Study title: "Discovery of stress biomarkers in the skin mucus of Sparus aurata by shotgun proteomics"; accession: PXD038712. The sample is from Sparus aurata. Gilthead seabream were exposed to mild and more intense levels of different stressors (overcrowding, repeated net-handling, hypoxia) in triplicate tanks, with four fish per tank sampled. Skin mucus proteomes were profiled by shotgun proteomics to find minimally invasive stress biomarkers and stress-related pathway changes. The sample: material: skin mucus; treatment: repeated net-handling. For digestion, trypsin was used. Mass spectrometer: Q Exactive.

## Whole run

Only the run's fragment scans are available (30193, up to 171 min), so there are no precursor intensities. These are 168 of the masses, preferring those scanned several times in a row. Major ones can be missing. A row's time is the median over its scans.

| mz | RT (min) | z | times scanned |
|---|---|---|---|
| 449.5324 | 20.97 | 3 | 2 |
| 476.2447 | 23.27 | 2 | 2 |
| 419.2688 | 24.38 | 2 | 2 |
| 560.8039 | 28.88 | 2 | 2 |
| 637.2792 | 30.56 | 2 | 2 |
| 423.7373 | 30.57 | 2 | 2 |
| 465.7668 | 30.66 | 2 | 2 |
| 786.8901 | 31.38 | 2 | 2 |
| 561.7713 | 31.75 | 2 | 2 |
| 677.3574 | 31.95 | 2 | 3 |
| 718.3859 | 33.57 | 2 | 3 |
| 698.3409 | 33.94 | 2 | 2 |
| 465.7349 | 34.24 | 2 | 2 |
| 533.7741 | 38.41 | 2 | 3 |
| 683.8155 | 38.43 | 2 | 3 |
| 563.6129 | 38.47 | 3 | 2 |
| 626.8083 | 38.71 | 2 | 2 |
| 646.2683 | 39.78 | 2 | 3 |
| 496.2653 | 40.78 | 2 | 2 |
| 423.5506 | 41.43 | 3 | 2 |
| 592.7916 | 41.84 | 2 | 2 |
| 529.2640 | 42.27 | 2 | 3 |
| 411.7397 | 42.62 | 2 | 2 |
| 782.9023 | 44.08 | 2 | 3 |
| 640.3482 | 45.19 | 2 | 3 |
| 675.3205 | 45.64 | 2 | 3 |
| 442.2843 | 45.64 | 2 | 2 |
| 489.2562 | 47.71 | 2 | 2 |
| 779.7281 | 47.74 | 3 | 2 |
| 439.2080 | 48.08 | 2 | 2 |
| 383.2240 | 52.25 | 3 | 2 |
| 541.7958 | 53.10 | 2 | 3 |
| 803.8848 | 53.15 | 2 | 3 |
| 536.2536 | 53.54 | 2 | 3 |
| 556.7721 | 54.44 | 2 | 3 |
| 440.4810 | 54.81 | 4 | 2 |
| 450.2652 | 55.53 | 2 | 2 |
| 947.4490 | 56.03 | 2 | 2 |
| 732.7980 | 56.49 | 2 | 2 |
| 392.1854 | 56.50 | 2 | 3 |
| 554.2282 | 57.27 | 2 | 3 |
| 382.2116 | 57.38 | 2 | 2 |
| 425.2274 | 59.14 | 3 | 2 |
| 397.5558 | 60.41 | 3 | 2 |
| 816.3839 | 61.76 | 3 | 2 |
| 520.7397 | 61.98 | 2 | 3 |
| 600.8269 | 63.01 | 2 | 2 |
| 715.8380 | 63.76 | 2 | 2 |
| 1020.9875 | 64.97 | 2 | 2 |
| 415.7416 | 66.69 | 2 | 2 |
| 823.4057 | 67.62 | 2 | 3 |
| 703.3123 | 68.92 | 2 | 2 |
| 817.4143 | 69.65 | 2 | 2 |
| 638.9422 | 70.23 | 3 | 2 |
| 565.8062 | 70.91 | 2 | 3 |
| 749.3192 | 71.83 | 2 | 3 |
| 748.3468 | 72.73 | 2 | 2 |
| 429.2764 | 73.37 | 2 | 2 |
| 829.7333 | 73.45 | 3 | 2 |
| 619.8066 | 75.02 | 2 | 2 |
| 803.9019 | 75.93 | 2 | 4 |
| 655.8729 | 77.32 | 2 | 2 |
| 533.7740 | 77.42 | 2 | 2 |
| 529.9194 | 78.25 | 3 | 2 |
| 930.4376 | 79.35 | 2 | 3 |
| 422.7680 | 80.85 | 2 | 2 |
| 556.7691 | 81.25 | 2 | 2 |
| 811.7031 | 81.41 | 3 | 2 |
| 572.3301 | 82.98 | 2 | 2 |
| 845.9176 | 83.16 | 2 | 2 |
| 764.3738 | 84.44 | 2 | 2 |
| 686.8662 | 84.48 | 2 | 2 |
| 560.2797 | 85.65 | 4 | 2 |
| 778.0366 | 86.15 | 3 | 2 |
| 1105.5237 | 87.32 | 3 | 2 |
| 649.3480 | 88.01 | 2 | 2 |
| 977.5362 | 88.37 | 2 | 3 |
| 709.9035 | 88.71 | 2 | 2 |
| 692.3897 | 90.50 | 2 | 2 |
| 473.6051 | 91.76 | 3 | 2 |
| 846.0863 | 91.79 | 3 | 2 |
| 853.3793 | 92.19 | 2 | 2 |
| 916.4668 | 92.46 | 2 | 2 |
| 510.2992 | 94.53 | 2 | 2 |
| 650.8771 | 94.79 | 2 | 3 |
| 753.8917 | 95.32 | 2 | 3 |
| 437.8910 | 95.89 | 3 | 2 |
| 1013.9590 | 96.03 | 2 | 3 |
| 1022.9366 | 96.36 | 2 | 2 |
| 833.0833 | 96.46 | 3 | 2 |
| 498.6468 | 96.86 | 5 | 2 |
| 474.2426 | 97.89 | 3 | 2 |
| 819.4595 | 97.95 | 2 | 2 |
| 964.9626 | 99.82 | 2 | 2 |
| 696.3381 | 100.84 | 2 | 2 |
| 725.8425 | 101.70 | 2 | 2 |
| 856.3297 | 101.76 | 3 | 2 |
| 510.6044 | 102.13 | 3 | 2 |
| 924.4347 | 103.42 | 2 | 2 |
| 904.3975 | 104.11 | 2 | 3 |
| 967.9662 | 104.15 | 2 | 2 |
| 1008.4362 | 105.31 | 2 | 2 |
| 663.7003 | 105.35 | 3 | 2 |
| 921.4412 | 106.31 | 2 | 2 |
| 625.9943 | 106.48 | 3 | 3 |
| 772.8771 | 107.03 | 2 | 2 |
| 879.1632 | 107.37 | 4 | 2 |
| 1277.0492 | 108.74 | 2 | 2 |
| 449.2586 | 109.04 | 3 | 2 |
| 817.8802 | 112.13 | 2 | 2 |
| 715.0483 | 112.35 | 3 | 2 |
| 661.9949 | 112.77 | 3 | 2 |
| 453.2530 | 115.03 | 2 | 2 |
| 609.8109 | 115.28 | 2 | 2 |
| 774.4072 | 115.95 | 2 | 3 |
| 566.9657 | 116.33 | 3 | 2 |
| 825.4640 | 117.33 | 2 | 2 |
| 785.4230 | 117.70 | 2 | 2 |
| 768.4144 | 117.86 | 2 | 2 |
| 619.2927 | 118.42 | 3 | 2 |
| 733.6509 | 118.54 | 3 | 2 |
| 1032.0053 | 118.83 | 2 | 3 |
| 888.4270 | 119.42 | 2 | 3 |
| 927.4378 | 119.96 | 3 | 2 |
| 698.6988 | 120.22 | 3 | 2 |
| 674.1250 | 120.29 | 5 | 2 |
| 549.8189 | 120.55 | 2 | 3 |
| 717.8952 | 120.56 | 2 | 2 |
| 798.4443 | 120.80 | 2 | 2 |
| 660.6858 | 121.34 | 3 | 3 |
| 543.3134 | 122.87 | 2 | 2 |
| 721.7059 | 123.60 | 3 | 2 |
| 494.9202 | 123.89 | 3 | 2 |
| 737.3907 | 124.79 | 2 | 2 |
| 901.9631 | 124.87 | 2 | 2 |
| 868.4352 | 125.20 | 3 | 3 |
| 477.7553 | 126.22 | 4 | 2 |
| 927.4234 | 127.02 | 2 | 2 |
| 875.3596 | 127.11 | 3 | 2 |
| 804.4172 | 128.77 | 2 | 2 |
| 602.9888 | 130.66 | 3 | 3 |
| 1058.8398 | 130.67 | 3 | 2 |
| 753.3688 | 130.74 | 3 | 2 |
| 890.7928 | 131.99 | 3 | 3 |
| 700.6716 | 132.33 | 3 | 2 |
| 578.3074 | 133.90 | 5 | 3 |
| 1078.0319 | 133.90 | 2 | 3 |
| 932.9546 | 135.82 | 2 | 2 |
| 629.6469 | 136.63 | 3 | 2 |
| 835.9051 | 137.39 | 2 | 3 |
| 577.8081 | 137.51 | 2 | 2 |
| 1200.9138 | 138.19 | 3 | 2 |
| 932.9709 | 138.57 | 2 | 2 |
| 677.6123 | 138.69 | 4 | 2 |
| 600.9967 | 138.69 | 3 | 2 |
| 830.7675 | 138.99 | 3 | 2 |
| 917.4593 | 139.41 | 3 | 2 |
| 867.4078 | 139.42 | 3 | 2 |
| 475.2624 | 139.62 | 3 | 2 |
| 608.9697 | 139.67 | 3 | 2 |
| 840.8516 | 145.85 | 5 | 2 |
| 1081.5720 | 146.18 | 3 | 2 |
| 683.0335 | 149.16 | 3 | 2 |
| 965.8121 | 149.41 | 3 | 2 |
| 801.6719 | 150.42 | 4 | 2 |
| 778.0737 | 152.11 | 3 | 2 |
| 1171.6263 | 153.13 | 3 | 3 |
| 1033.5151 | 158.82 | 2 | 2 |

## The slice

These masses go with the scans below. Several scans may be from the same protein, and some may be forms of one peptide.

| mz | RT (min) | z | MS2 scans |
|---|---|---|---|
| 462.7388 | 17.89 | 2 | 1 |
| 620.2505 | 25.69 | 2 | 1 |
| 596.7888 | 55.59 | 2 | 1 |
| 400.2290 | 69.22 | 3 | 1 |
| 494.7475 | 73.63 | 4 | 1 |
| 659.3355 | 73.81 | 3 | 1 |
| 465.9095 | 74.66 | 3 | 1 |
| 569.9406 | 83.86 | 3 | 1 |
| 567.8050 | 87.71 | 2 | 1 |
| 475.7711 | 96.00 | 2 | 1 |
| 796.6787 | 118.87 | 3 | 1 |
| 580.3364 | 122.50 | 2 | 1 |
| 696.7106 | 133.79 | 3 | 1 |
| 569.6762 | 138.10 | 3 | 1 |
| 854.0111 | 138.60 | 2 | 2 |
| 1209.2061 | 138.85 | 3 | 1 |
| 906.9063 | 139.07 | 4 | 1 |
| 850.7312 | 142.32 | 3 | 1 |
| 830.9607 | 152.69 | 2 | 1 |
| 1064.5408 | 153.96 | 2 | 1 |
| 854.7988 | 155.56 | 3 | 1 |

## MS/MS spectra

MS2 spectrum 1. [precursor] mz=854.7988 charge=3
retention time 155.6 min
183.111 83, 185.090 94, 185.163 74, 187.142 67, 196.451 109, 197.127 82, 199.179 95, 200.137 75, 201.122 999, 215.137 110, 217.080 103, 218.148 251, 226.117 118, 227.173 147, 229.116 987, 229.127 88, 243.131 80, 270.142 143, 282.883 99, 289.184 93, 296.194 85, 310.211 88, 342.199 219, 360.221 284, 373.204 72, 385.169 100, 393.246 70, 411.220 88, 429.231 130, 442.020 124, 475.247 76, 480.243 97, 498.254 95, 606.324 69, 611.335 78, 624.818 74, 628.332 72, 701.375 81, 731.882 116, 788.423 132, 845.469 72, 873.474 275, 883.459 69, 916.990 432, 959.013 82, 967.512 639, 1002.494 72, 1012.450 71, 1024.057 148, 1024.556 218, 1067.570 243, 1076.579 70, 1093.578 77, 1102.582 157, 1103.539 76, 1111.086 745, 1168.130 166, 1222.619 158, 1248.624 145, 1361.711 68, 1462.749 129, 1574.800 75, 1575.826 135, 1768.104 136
Assigned peaks:
- 218.148: y2+
- 289.184: y3+
- 360.221: y4+
- 475.247: y5+
- 1076.579: y11+
- 1248.624: y13+
- 624.818: y13++
- 1361.711: y14+
- 1462.749: y15+
- 731.882: y15++
- 1575.826: y16+
- 788.423: y16++
- 873.474: y18++
- 916.990: y19++
- 967.512: y20++
- 1024.057: y21++
- 1067.570: y22++
- 1111.086: y23++
- 229.116: b2+
- 342.199: b3+
- 429.231: b4+
- 200.137: y2-H2O+
- 1102.582: y23-NH3++
- 411.220: b4-H2O+
- 498.254: b5-H2O+
- 611.335: b6-H2O+
- 201.122: a2+
- 187.142: int LT-CO
- 197.127: int LT-H2O
- 199.179: int LI-CO
- 215.137: int LT
- 227.173: int LI
- 1024.556: y21++ isotope
Interpretation: DLISSLTSGLLTIGDRFGGALDAAAK - 99%
Protein: ATP-citrate synthase (ACLY, A0A671XM43)

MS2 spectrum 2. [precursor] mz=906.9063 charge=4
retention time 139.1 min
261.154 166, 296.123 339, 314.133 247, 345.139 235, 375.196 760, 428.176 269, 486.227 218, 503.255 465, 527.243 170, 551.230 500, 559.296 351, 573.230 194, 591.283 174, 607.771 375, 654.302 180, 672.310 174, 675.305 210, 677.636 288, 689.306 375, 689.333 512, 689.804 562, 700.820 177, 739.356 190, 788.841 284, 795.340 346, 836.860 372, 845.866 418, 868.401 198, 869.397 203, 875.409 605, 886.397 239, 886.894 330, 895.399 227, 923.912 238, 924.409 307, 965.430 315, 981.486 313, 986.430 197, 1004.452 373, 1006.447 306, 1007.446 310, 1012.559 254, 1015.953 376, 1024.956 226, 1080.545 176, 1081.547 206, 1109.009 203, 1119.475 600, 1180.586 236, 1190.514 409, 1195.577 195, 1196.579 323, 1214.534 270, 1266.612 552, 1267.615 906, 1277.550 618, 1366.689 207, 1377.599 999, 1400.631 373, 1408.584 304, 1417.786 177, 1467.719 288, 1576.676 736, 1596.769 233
Assigned peaks:
- 261.154: y2+
- 375.196: y4+
- 503.255: y5+
- 689.333: y6+
- 875.409: y7+
- 1004.452: y8+
- 1119.475: y9+
- 1190.514: y10+
- 1277.550: y11+
- 1408.584: y12+
- 1576.676: y14+
- 788.841: y14++
- 986.430: b9+
- 551.230: b10++
- 1214.534: b11+
- 607.771: b11++
- 1377.599: b12+
- 689.306: b12++
- 795.340: b14++
- 845.866: b15++
- 895.399: b16++
- 923.912: b17++
- 1024.956: b19++
- 1109.009: b21++
- 486.227: y5-NH3+
- 672.310: y6-NH3+
- 836.860: b15-H2O++
- 886.397: b16-H2O++
- 886.894: b16-NH3++
- 965.430: b18-H2O++
- 1015.953: b19-H2O++
- 296.123: int PDT-H2O
- 314.133: int PDT
- 573.230: int PAMSAD
- 689.804: b12++ isotope
- 924.409: b17++ isotope
Interpretation: KGSGQEFHDDLYPDTVGTTPAMSADEWWQGGNK - 99%
Protein: Coronin (CORO7, A0A671Y994)

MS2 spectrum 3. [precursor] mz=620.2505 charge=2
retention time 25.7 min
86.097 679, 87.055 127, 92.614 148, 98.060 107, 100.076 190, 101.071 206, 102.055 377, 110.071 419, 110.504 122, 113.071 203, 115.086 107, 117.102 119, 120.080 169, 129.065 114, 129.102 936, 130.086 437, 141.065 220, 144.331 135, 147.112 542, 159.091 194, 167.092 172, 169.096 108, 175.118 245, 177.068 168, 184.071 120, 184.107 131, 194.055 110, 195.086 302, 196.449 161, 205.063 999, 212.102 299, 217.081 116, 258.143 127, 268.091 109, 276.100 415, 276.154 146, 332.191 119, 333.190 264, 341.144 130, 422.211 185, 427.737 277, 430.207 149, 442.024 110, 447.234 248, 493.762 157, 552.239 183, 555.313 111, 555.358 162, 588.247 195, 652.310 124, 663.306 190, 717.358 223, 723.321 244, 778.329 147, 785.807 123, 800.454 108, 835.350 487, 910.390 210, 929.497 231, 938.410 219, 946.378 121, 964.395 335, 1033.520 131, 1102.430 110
Assigned peaks:
- 147.112: y1+
- 333.190: y2+
- 447.234: y3+
- 663.306: y5+
- 778.329: y6+
- 835.350: y7+
- 964.395: y8+
- 205.063: b2+
- 276.100: b3+
- 129.102: y1-H2O+
- 130.086: y1-NH3+
- 430.207: y3-NH3+
- 946.378: y8-H2O+
- 141.065: b2-CH4SO+
- 212.102: b3-CH4SO+
- 341.144: b4-CH4SO+
- 177.068: a2+
- 588.247: parent-CH4SO++
- 87.055: imm(N)
- 102.055: imm(E)
- 159.091: imm(W)
Interpretation: M[+15.9949]GAEGDSENWK - 99%
Protein: L-lactate dehydrogenase (LDHA, A0A671XTK9)

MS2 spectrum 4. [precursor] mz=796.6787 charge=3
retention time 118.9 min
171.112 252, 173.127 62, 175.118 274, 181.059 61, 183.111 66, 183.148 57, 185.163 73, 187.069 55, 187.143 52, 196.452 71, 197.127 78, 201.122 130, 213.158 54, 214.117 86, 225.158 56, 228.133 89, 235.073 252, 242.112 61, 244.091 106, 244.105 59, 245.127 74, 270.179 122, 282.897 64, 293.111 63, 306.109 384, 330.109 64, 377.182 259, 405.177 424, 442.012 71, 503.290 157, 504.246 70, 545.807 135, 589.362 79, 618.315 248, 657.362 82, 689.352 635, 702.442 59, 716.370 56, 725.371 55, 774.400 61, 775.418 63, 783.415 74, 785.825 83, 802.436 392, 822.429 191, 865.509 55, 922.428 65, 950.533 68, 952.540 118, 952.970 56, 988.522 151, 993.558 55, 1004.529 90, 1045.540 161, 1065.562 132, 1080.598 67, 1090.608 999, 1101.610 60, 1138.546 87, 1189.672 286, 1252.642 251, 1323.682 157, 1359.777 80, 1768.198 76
Assigned peaks:
- 175.118: y1+
- 503.290: y4+
- 618.315: y5+
- 689.352: y6+
- 802.436: y7+
- 988.522: y8+
- 1045.540: y9+
- 244.091: int DAG
Interpretation: AAYEDGFDQC[+57.0215]DAGWIADQTVR - 90%
Protein: Versican core protein (A0A671YAQ8)
Probable second peptide in the scan: SM[+15.9949]AVVPPISLSTTFK (2+, m/z 797.43): b2+ 235.073, b3+ 306.109, b4+ 405.177, b5+ 504.246, y7+ 783.415, y9+ 993.558, y10+ 1090.608, y11+ 1189.672, y13+ 1359.777

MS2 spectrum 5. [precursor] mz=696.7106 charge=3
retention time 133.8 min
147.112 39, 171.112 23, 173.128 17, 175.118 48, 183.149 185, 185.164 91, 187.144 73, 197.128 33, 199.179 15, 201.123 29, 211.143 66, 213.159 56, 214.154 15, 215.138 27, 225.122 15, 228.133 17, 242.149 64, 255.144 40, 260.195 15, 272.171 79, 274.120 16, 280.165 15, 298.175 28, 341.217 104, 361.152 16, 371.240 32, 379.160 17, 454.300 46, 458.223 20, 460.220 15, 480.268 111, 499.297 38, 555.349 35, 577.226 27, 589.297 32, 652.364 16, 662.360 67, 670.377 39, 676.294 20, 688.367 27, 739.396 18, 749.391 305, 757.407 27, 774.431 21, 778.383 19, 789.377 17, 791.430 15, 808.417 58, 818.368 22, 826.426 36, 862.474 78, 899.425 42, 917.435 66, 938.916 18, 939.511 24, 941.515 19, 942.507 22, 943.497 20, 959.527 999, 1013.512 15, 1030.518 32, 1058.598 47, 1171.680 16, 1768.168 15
Assigned peaks:
- 175.118: y1+
- 272.171: y2+
- 371.240: y3+
- 499.297: y4+
- 662.360: y5+
- 749.391: y6+
- 862.474: y7+
- 959.527: y8+
- 480.268: y8++
- 1058.598: y9+
- 1171.680: y10+
- 213.159: b2+
- 341.217: b3+
- 454.300: b4+
- 555.349: b5+
- 670.377: b6+
- 757.407: b7+
- 917.435: b8+
- 1030.518: b9+
- 255.144: y2-NH3+
- 941.515: y8-H2O+
- 942.507: y8-NH3+
- 652.364: b6-H2O+
- 739.396: b7-H2O+
- 899.425: b8-H2O+
- 185.164: a2+
- 173.128: int IS-CO
- 183.149: int PI-CO
- 187.144: int LT-CO
- 197.128: int VP
- 201.123: int IS
- 211.143: int PI
- 214.154: int LQ-CO
- 215.138: int LT
- 228.133: int QV
- 242.149: int LQ
- 274.120: int C[+57.0215]I
- 280.165: int PIS-H2O
- 298.175: int PIS
- 361.152: int SC[+57.0215]I
- 379.160: int SYQ
- 458.223: int QLTD
- 460.220: int SC[+57.0215]IV
- 589.297: int PISYQ
- 688.367: int PISYQV
Interpretation: VLQLTDSC[+57.0215]IVPISYQVPR - 99%
Protein: Coronin (CORO7, A0A671Y994)

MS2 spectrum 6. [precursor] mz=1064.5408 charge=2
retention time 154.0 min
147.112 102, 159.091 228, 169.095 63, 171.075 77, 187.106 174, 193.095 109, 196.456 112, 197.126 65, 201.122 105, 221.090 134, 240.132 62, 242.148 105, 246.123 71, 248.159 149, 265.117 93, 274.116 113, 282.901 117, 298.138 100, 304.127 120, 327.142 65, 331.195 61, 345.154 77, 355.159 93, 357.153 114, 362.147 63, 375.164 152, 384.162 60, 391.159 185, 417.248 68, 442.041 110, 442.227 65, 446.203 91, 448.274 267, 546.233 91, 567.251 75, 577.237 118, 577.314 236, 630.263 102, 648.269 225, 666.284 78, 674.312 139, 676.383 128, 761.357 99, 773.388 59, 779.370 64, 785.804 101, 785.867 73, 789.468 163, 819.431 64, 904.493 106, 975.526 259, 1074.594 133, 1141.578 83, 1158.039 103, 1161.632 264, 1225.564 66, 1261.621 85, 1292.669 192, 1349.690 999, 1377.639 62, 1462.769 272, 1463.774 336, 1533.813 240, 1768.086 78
Assigned peaks:
- 147.112: y1+
- 248.159: y2+
- 448.274: y4+
- 577.314: y5+
- 676.383: y6+
- 789.468: y7+
- 904.493: y8+
- 975.526: y9+
- 1074.594: y10+
- 1161.632: y11+
- 1292.669: y12+
- 1349.690: y13+
- 1462.769: y14+
- 1533.813: y15+
- 221.090: b2+
- 666.284: b6+
- 779.370: b7+
- 304.127: b3-H2O+
- 391.159: b4-H2O+
- 577.237: b5-H2O+
- 648.269: b6-H2O+
- 761.357: b7-H2O+
- 193.095: a2+
- 169.095: int SV-H2O
- 187.106: int SV
- 201.122: int SI
- 242.148: int AIG
- 246.123: int SW-CO
- 265.117: int YT
- 274.116: int SW
- 327.142: int SWA-H2O
- 345.154: int SWA
- 357.153: int TSW-H2O
- 375.164: int TSW
- 446.203: int TSWA
- 159.091: imm(W)
- 1463.774: y14+ isotope
Interpretation: GYTSWAIGMSVADLVESITK - 90%
Protein: L-lactate dehydrogenase (LDHA, A0A671XTK9)

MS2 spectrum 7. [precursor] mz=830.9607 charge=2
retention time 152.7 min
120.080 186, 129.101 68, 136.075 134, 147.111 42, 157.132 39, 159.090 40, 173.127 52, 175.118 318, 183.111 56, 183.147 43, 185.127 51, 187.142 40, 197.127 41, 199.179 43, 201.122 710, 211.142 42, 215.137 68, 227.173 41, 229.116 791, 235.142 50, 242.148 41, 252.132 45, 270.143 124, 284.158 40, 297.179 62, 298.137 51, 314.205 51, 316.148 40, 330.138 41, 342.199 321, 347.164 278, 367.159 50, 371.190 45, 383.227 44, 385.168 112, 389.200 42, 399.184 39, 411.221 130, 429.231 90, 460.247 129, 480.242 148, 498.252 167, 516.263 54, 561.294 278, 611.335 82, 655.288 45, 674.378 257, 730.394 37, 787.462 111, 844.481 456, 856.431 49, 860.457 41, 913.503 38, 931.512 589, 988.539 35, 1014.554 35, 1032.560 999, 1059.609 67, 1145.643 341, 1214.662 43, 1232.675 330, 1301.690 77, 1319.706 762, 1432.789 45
Compared with scan 1, this peptide measures about 901.47 Da lighter. The peaks in common include scan 1's b2+, b3+ and b4+. Moved by the same mass: scan 1's y11+ to 175.118 (y1+ here), y13+ to 347.164 (y3+ here), y14+ to 460.247 (y4+ here), y15+ to 561.294 (y5+ here).
Assigned peaks:
- 175.118: y1+
- 347.164: y3+
- 460.247: y4+
- 561.294: y5+
- 674.378: y6+
- 787.462: y7+
- 844.481: y8+
- 931.512: y9+
- 1032.560: y10+
- 1145.643: y11+
- 1232.675: y12+
- 1319.706: y13+
- 1432.789: y14+
- 229.116: b2+
- 342.199: b3+
- 429.231: b4+
- 516.263: b5+
- 730.394: b7+
- 330.138: y3-NH3+
- 913.503: y9-H2O+
- 1014.554: y10-H2O+
- 1214.662: y12-H2O+
- 1301.690: y13-H2O+
- 411.221: b4-H2O+
- 498.252: b5-H2O+
- 611.335: b6-H2O+
- 856.431: b9-H2O+
- 201.122: a2+
- 314.205: a3+
- 187.142: int LT-CO
- 197.127: int LT-H2O
- 199.179: int LI-CO
- 215.137: int LT
- 227.173: int LI
- 389.200: int SSLT
Interpretation: DLISSLTSGLLTIGDR - 99%
Protein: ATP-citrate synthase (ACLY, A0A671XM43)

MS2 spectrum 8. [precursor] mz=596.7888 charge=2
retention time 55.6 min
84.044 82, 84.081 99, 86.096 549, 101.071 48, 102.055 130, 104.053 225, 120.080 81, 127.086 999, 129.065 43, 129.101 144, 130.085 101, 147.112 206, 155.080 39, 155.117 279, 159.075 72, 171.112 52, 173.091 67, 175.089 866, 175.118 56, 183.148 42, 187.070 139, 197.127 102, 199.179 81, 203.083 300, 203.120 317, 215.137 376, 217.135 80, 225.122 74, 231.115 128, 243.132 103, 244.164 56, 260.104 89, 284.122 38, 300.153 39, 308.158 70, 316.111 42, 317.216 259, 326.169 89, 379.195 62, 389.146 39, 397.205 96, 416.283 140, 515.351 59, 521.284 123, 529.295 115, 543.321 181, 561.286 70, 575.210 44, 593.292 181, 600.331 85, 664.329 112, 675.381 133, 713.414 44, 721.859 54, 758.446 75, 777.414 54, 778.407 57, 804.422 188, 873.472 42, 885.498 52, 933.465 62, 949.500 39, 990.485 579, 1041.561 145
Assigned peaks:
- 147.112: y1+
- 317.216: y3+
- 416.283: y4+
- 515.351: y5+
- 675.381: y6+
- 804.422: y7+
- 933.465: y8+
- 990.485: y9+
- 203.083: b2+
- 260.104: b3+
- 389.146: b4+
- 129.101: y1-H2O+
- 130.085: y1-NH3+
- 175.089: a2+
- 159.075: int GE-CO
- 171.112: int GI
- 187.070: int GE
- 316.111: int GEE
- 84.044: imm(E-H2O)
- 84.081: imm(K-NH3)
- 86.096: imm(L/I)
- 102.055: imm(E)
- 104.053: imm(M)
Interpretation: AMGEEC[+57.0215]VVGIK - 99%
Protein: Eukaryotic translation initiation factor 5A (eif5a2, A0A671YTM4)
Probable second peptide in the scan: VMLGETNPADSKPGTIR (3+, m/z 595.98): y1+ 175.118, b2+ 231.115, y5+ 543.321, y7+ 758.446, y8+ 873.472, y10+ 1041.561

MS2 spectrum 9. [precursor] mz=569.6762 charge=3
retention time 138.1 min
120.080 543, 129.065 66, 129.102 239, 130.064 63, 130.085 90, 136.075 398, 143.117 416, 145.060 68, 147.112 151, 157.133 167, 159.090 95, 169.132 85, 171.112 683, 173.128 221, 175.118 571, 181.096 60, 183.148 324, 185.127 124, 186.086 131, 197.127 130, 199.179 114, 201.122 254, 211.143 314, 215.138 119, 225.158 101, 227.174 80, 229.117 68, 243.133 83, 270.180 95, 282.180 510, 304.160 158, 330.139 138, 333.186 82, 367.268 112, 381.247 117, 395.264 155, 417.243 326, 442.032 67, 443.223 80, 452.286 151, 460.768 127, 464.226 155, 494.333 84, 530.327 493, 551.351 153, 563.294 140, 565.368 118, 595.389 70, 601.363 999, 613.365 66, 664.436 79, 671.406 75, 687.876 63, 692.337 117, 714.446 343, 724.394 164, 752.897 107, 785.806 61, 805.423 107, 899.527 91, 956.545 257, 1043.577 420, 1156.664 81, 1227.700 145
Assigned peaks:
- 175.118: y1+
- 304.160: y2+
- 417.243: y3+
- 530.327: y4+
- 601.363: y5+
- 714.446: y6+
- 899.527: y8+
- 956.545: y9+
- 1043.577: y10+
- 1156.664: y11+
- 1227.700: y12+
- 171.112: b2+
- 270.180: b3+
- 551.351: b6+
- 664.436: b7+
- 143.117: a2+
- 145.060: int SG
- 157.133: int LA-CO
- 169.132: int VP-CO
- 173.128: int IS-CO
- 183.148: int PL-CO
- 185.127: int LA
- 186.086: int GQ
- 197.127: int VP
- 199.179: int IL-CO
- 201.122: int IS
- 211.143: int PL
- 215.138: int LE-CO
- 227.174: int IL
- 243.133: int LE
- 282.180: int PLA
- 330.139: int SGGQ
- 381.247: int AVPL
- 395.264: int PLAI
Interpretation: VAVPLAISGGQIAILER - 99%
Protein: Coronin (CORO7, A0A671Y994)

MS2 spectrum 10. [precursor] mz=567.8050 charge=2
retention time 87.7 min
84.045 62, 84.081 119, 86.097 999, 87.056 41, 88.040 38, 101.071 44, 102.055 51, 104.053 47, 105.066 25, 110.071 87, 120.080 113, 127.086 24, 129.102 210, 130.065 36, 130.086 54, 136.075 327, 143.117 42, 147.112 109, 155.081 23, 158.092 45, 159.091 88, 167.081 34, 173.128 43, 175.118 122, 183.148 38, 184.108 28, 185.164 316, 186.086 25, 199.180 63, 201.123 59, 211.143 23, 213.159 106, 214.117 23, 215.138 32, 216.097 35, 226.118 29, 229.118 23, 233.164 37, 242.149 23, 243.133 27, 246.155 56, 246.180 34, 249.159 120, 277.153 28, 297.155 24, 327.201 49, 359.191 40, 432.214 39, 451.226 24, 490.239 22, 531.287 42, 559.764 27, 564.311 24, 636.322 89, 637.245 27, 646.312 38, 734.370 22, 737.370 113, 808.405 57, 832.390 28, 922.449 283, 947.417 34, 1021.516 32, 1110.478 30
Assigned peaks:
- 175.118: y1+
- 246.155: y2+
- 636.322: y5+
- 737.370: y6+
- 808.405: y7+
- 922.449: y8+
- 1021.516: y9+
- 213.159: b2+
- 327.201: b3+
- 158.092: y1-NH3+
- 185.164: a2+
- 186.086: int NA
- 214.117: int VN
- 86.097: imm(L/I)
- 87.056: imm(N)
- 120.080: imm(F)
- 159.091: imm(W)
Interpretation: IVNATGFWAR - 99%
Protein: Dimethylglycine dehydrogenase, mitochondrial (DMGDH, A0A671VKX2)
Probable second peptide in the scan: YLADKYDWDVGEAR (3+, m/z 567.60): b2+ 277.153, y5+ 531.287, y6+ 646.312, y7+ 832.390, y8+ 947.417, y9+ 1110.478

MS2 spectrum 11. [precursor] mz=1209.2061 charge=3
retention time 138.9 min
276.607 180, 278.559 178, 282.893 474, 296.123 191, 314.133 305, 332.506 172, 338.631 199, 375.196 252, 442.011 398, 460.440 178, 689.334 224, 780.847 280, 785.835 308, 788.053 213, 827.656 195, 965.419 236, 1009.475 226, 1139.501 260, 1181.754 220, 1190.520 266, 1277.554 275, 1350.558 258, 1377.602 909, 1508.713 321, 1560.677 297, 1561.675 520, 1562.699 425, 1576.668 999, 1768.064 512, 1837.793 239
Assigned peaks:
- 375.196: y4+
- 689.334: y6+
- 1190.520: y10+
- 1277.554: y11+
- 1576.668: y14+
- 1377.602: b12+
- 1561.675: b28++
- 965.419: b18-H2O++
- 296.123: int PDT-H2O
- 314.133: int PDT
Interpretation: KGSGQEFHDDLYPDTVGTTPAMSADEWWQGGNK selected as M+1 - 60%; anything else - 40%
Protein: Coronin (CORO7, A0A671Y994), if the peptide is right

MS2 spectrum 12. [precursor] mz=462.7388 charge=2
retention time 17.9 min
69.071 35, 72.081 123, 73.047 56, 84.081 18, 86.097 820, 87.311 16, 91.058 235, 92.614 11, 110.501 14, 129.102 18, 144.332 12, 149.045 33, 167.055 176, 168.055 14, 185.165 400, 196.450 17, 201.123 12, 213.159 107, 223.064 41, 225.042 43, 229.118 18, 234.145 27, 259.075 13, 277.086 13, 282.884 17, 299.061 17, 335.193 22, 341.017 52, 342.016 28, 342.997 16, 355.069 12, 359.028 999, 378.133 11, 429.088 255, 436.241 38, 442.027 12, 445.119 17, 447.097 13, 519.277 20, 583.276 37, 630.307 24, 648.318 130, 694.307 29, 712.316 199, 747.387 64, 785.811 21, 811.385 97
Assigned peaks:
- 234.145: y2+
- 335.193: y3+
- 436.241: y4+
- 583.276: y5+
- 712.316: y6+
- 811.385: y7+
- 213.159: b2+
- 129.102: y1-H2O+
- 519.277: y5-CH4SO+
- 648.318: y6-CH4SO+
- 694.307: y6-H2O+
- 747.387: y7-CH4SO+
- 185.165: a2+
- 201.123: int VE-CO
- 229.118: int VE
- 259.075: int EM[+15.9949]-H2O
- 277.086: int EM[+15.9949]
- 378.133: int EM[+15.9949]T
- 72.081: imm(V)
- 84.081: imm(K-NH3)
- 86.097: imm(L/I)
Interpretation: IVEM[+15.9949]TTSK - 99%
Protein: Eukaryotic translation initiation factor 5A (eif5a2, A0A671YTM4)

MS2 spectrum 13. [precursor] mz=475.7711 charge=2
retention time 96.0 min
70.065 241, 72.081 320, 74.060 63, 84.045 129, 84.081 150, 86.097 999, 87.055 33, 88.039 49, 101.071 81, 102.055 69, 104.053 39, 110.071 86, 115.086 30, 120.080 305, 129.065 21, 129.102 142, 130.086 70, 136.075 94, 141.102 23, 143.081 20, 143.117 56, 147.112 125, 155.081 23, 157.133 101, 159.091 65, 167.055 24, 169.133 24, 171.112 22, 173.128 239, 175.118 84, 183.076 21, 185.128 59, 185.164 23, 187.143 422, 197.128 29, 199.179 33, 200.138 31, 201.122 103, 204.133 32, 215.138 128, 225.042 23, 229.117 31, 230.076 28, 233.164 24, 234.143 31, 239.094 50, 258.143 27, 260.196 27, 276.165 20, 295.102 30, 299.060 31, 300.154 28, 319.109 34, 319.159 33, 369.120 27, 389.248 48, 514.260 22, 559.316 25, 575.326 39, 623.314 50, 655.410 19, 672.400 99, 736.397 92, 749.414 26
Assigned peaks:
- 175.118: y1+
- 276.165: y2+
- 623.314: y5+
- 736.397: y6+
- 215.138: b2+
- 559.316: y5-CH4SO+
- 672.400: y6-CH4SO+
- 197.128: b2-H2O+
- 74.060: a1+
- 187.143: a2+
- 86.097: imm(L/I)
- 104.053: imm(M)
Interpretation: TILSLM[+15.9949]TR - 95%
Protein: ATP-citrate synthase (ACLY, A0A671XM43)

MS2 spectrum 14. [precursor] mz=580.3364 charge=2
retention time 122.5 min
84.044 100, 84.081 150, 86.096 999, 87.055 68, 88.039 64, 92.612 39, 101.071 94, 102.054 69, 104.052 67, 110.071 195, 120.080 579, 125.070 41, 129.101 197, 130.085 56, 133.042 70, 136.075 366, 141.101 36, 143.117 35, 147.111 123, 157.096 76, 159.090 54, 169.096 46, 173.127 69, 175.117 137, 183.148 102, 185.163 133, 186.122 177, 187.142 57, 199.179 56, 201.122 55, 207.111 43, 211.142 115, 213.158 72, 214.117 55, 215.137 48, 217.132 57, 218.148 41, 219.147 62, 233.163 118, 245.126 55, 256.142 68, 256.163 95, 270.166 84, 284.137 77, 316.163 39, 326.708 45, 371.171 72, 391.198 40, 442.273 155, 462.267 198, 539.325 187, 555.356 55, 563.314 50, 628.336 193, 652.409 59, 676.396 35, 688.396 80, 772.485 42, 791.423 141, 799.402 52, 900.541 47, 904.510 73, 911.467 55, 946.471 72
Assigned peaks:
- 147.111: y1+
- 218.148: y2+
- 462.267: y4+
- 563.314: y5+
- 676.396: y6+
- 791.423: y7+
- 904.510: y8+
- 157.096: b2+
- 256.163: b3+
- 130.085: y1-NH3+
- 201.122: y2-NH3+
- 129.101: a2+
- 316.163: int PFA
- 84.081: imm(K-NH3)
- 86.096: imm(L/I)
- 88.039: imm(D)
- 120.080: imm(F)
Interpretation: VGVIDLTPFAK - 90%
Protein: Dimethylglycine dehydrogenase, mitochondrial (DMGDH, A0A671VKX2)

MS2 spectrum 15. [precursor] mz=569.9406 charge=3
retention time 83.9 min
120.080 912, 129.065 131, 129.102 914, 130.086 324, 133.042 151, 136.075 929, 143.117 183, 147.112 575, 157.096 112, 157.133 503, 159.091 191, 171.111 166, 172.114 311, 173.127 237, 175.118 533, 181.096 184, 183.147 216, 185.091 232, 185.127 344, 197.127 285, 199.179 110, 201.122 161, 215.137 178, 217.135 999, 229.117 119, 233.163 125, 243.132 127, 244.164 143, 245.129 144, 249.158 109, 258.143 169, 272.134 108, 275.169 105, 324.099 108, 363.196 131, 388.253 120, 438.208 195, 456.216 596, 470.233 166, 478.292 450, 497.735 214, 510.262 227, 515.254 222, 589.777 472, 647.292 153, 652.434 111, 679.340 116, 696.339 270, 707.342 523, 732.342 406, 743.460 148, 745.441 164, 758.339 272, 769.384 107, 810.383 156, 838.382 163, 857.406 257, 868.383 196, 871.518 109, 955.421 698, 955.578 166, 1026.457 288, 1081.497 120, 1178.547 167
Assigned peaks:
- 175.118: y1+
- 515.254: y4+
- 758.339: y6+
- 857.406: y7+
- 497.735: y8++
- 1081.497: y9+
- 1178.547: y10+
- 589.777: y10++
- 647.292: y11++
- 732.342: y13++
- 245.129: b2+
- 696.339: b7-H2O+
- 217.135: a2+
Interpretation: MLGLDPSHVQDNPER - 99%
Protein: SPRY domain containing 4 (SPRYD4, A0A671W126)

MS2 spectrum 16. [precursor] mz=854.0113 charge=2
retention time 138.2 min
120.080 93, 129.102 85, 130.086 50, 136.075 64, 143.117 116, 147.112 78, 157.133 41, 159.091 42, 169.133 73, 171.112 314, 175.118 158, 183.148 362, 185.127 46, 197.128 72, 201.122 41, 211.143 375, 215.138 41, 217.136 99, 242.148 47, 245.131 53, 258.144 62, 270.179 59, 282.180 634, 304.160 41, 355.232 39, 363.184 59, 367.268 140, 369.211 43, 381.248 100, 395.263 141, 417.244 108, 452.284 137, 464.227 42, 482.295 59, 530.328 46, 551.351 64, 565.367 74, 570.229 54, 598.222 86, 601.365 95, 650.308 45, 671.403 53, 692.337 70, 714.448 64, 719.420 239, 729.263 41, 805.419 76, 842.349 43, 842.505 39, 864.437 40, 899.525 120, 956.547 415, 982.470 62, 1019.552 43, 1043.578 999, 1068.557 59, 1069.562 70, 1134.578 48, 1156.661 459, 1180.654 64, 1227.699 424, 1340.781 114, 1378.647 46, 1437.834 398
Same neutral mass as scan 9, in a different charge state and at about the same time. Recurring here: that scan's y4+, y5+, y6+, y8+, y9+, y10+, y11+ and y12+.
Assigned peaks:
- 175.118: y1+
- 304.160: y2+
- 417.244: y3+
- 530.328: y4+
- 601.365: y5+
- 714.448: y6+
- 842.505: y7+
- 899.525: y8+
- 956.547: y9+
- 1043.578: y10+
- 1156.661: y11+
- 1227.699: y12+
- 1340.781: y13+
- 1437.834: y14+
- 719.420: y14++
- 171.112: b2+
- 270.179: b3+
- 551.351: b6+
- 143.117: a2+
- 157.133: int LA-CO
- 169.133: int VP-CO
- 183.148: int PL-CO
- 185.127: int LA
- 197.128: int VP
- 201.122: int IS
- 211.143: int PL
- 242.148: int QI
- 258.144: int ISG
- 282.180: int PLA
- 381.248: int AVPL
- 395.263: int PLAI
- 482.295: int PLAIS
Interpretation: VAVPLAISGGQIAILER - 99%
Protein: Coronin (CORO7, A0A671Y994)

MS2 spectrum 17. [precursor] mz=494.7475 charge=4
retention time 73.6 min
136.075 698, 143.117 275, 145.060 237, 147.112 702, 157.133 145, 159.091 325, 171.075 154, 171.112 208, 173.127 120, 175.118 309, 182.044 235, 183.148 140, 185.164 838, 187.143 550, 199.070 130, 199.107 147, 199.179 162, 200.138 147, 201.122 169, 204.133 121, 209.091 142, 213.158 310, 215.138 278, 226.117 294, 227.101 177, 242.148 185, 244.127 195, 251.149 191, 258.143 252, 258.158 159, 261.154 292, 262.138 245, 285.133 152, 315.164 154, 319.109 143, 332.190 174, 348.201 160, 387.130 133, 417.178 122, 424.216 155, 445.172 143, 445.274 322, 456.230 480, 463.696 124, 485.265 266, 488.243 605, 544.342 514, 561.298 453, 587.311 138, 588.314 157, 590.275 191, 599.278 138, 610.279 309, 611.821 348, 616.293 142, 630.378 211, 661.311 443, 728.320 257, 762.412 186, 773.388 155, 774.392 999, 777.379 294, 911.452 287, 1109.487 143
Assigned peaks:
- 147.112: y1+
- 261.154: y2+
- 424.216: y3+
- 610.279: y5+
- 1109.487: y9+
- 242.148: b2+
- 456.230: b11+++
- 244.127: y2-NH3+
- 136.075: imm(Y)
Interpretation: IQFHNVKPEC[+57.0215]LDAYNK - 90%
Protein: Nipsnap homolog 2 (NIPSNAP2, A0A671WWA7)

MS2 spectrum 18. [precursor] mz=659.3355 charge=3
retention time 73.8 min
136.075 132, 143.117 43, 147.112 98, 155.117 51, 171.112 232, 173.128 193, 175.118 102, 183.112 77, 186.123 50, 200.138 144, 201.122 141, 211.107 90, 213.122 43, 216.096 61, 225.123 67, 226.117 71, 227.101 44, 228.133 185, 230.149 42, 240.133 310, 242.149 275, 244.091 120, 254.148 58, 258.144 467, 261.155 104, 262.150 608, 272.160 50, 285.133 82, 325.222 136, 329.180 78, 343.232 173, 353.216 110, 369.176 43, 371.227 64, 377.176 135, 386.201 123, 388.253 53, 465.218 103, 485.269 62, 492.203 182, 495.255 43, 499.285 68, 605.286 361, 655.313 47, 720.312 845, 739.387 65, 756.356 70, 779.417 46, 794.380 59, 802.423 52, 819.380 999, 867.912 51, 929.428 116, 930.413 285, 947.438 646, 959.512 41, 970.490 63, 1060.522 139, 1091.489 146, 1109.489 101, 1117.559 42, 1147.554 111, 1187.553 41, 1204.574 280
The same neutral mass as scan 17, in a different charge state and at about the same time. Shared peaks include scan 17's b2+, y1+, y2+ and y9+.
Assigned peaks:
- 147.112: y1+
- 261.155: y2+
- 495.255: y4+
- 1109.489: y9+
- 794.380: y13++
- 867.912: y14++
- 242.149: b2+
- 739.387: b6+
- 225.123: b2-NH3+
- 136.075: imm(Y)
Interpretation: IQFHNVKPEC[+57.0215]LDAYNK - 75%; anything else - 25%
Protein: Nipsnap homolog 2 (NIPSNAP2, A0A671WWA7), if the peptide is right

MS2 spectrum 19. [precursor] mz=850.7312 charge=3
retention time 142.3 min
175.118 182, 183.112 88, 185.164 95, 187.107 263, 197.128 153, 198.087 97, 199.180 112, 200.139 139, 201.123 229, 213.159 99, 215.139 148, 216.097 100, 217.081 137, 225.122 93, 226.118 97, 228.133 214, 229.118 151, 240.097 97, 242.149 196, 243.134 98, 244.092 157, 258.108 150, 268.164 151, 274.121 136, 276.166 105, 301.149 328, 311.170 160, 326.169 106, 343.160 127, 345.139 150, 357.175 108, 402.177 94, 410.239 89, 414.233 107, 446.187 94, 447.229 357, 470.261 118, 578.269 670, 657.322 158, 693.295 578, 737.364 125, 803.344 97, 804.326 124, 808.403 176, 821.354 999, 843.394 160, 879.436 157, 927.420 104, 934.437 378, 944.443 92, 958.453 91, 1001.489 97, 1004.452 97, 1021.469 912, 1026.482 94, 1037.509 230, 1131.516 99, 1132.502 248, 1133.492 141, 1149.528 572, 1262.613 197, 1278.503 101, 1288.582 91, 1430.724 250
Assigned peaks:
- 175.118: y1+
- 276.166: y2+
- 447.229: y4+
- 578.269: y5+
- 693.295: y6+
- 821.354: y7+
- 934.437: y8+
- 1021.469: y9+
- 1149.528: y10+
- 1262.613: y11+
- 187.107: b2+
- 301.149: b3+
- 414.233: b4+
- 657.322: b6+
- 843.394: b7+
- 944.443: b8+
- 1288.582: b11+
- 803.344: y7-H2O+
- 804.326: y7-NH3+
- 402.177: y7-H2O++
- 1004.452: y9-NH3+
- 1131.516: y10-H2O+
- 1132.502: y10-NH3+
- 927.420: b8-NH3+
- 183.112: int SI-H2O
- 198.087: int QS-H2O
- 200.139: int NL-CO
- 201.123: int SI
- 216.097: int QS
- 217.081: int SE
- 228.133: int NL
- 229.118: int LD
- 240.097: int EQ-H2O
- 242.149: int QI
- 244.092: int DQ
- 258.108: int EQ
- 343.160: int NLD
- 345.139: int SEQ
- 357.175: int LDQ
- 446.187: int TSEQ
Interpretation: SVNLDQWTSEQIQSIQDMGNTR - 99%
Protein: Small ArfGAP 1 (SMAP1, A0A671TWZ4)

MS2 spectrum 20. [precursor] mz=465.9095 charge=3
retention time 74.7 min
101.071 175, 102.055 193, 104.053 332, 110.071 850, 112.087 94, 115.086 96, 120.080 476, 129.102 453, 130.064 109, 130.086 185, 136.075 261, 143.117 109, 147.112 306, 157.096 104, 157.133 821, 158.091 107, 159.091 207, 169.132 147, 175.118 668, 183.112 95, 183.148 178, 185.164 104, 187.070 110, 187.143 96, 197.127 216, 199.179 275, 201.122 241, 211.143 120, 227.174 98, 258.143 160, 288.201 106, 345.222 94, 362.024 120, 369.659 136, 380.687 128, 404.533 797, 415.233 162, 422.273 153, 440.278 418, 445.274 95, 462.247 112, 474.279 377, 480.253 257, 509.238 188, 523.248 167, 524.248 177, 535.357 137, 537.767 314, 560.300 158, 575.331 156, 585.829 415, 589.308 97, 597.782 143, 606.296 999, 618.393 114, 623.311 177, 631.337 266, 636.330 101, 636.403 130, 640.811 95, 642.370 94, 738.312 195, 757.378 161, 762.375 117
Assigned peaks:
- 175.118: y1+
- 288.201: y2+
- 474.279: y3+
- 589.308: y4+
- 480.253: y7++
- 537.767: y8++
- 606.296: y9++
- 404.533: y9+++
- 158.091: y1-NH3+
- 597.782: y9-NH3++
- 157.133: a2+
- 110.071: imm(H)
- 112.087: imm(R-NH3)
- 159.091: imm(W)
Interpretation: AIHDRDVDWLR - 99%
Protein: 2'-deoxynucleoside 5'-phosphate N-hydrolase 1 (DNPH1, A0A671Y4A6)

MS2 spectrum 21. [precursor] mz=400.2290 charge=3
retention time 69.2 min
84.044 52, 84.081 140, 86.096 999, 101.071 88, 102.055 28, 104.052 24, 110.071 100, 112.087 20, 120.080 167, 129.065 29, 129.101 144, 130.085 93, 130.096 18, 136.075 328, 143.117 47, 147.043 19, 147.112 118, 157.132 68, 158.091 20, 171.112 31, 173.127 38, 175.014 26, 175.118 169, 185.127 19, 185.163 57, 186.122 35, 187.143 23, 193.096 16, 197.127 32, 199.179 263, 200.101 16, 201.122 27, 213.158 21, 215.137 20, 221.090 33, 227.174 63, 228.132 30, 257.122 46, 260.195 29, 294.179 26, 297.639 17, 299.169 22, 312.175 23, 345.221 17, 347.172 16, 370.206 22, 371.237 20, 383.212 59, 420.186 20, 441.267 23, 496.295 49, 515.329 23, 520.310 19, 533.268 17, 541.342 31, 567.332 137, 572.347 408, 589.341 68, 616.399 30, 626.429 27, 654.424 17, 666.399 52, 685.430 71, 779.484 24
Assigned peaks:
- 175.118: y1+
- 312.175: y2+
- 383.212: y3+
- 496.295: y4+
- 567.332: y5+
- 666.399: y6+
- 779.484: y7+
- 221.090: b2+
- 420.186: b4+
- 533.268: b5+
- 158.091: y1-NH3+
- 193.096: a2+
- 129.065: int GA
- 143.117: int VA-CO
- 157.132: int AL-CO
- 171.112: int VA
- 185.127: int AL
- 185.163: int LV-CO
- 200.101: int AQ
- 213.158: int LV
- 257.122: int GAQ
- 370.206: int GAQL
- 84.044: imm(Q-NH3)
- 86.096: imm(L/I)
- 101.071: imm(Q)
- 110.071: imm(H)
- 112.087: imm(R-NH3)
- 136.075: imm(Y)
Interpretation: YGAQLVALAHR - 99%
Protein: DNA replication licensing factor MCM7 (MCM7, A0A671XX92)

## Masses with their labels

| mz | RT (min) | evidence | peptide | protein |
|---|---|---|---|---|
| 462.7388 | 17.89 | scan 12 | IVEM[+15.9949]TTSK | eif5a2 |
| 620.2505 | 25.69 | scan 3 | M[+15.9949]GAEGDSENWK | LDHA |
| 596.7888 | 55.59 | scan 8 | AMGEEC[+57.0215]VVGIK | eif5a2 |
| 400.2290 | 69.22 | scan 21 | YGAQLVALAHR | MCM7 |
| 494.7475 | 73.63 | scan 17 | IQFHNVKPEC[+57.0215]LDAYNK | NIPSNAP2 |
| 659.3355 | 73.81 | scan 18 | IQFHNVKPEC[+57.0215]LDAYNK (uncertain) | NIPSNAP2, if the peptide is right |
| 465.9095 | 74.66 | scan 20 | AIHDRDVDWLR | DNPH1 |
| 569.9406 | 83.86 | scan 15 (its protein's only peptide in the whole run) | MLGLDPSHVQDNPER | SPRYD4 (rests on one peptide) |
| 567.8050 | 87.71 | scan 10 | IVNATGFWAR | DMGDH |
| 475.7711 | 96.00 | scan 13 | TILSLM[+15.9949]TR | ACLY |
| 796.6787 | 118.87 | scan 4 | AAYEDGFDQC[+57.0215]DAGWIADQTVR | Versican core protein (A0A671YAQ8) |
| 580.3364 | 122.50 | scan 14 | VGVIDLTPFAK | DMGDH |
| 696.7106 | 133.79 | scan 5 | VLQLTDSC[+57.0215]IVPISYQVPR | CORO7 |
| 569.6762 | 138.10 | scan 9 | VAVPLAISGGQIAILER | CORO7 |
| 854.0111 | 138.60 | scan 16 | VAVPLAISGGQIAILER | CORO7 |
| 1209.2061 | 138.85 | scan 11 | KGSGQEFHDDLYPDTVGTTPAMSADEWWQGGNK selected as M+1 (uncertain) | CORO7, if the peptide is right |
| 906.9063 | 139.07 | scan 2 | KGSGQEFHDDLYPDTVGTTPAMSADEWWQGGNK | CORO7 |
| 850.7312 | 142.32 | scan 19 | SVNLDQWTSEQIQSIQDMGNTR | SMAP1 |
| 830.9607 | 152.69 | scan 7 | DLISSLTSGLLTIGDR | ACLY |
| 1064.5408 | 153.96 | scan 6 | GYTSWAIGMSVADLVESITK | LDHA |
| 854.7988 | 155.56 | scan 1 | DLISSLTSGLLTIGDRFGGALDAAAK | ACLY |

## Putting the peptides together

- Scans 1, 7 and 13: 3 peptides of ATP-citrate synthase (ACLY, A0A671XM43). These scans cover residues 322-329 and 921-946 of its 1103 residues.
- Scans 2, 5, 9 and 16: 3 peptides of Coronin (CORO7, A0A671Y994). These scans cover residues 332-382 and 515-531 of its 930 residues. Scan 11 may belong here too.
- Scans 3 and 6: 2 peptides of L-lactate dehydrogenase (LDHA, A0A671XTK9). These scans cover residues 243-253 and 271-290 of its 357 residues.
- Scans 8 and 12: 2 peptides of Eukaryotic translation initiation factor 5A (eif5a2, A0A671YTM4). These scans cover residues 41-48 and 141-151 of its 154 residues.
- Scans 10 and 14: 2 peptides of Dimethylglycine dehydrogenase, mitochondrial (DMGDH, A0A671VKX2). These scans cover residues 249-258 and 534-544 of its 870 residues.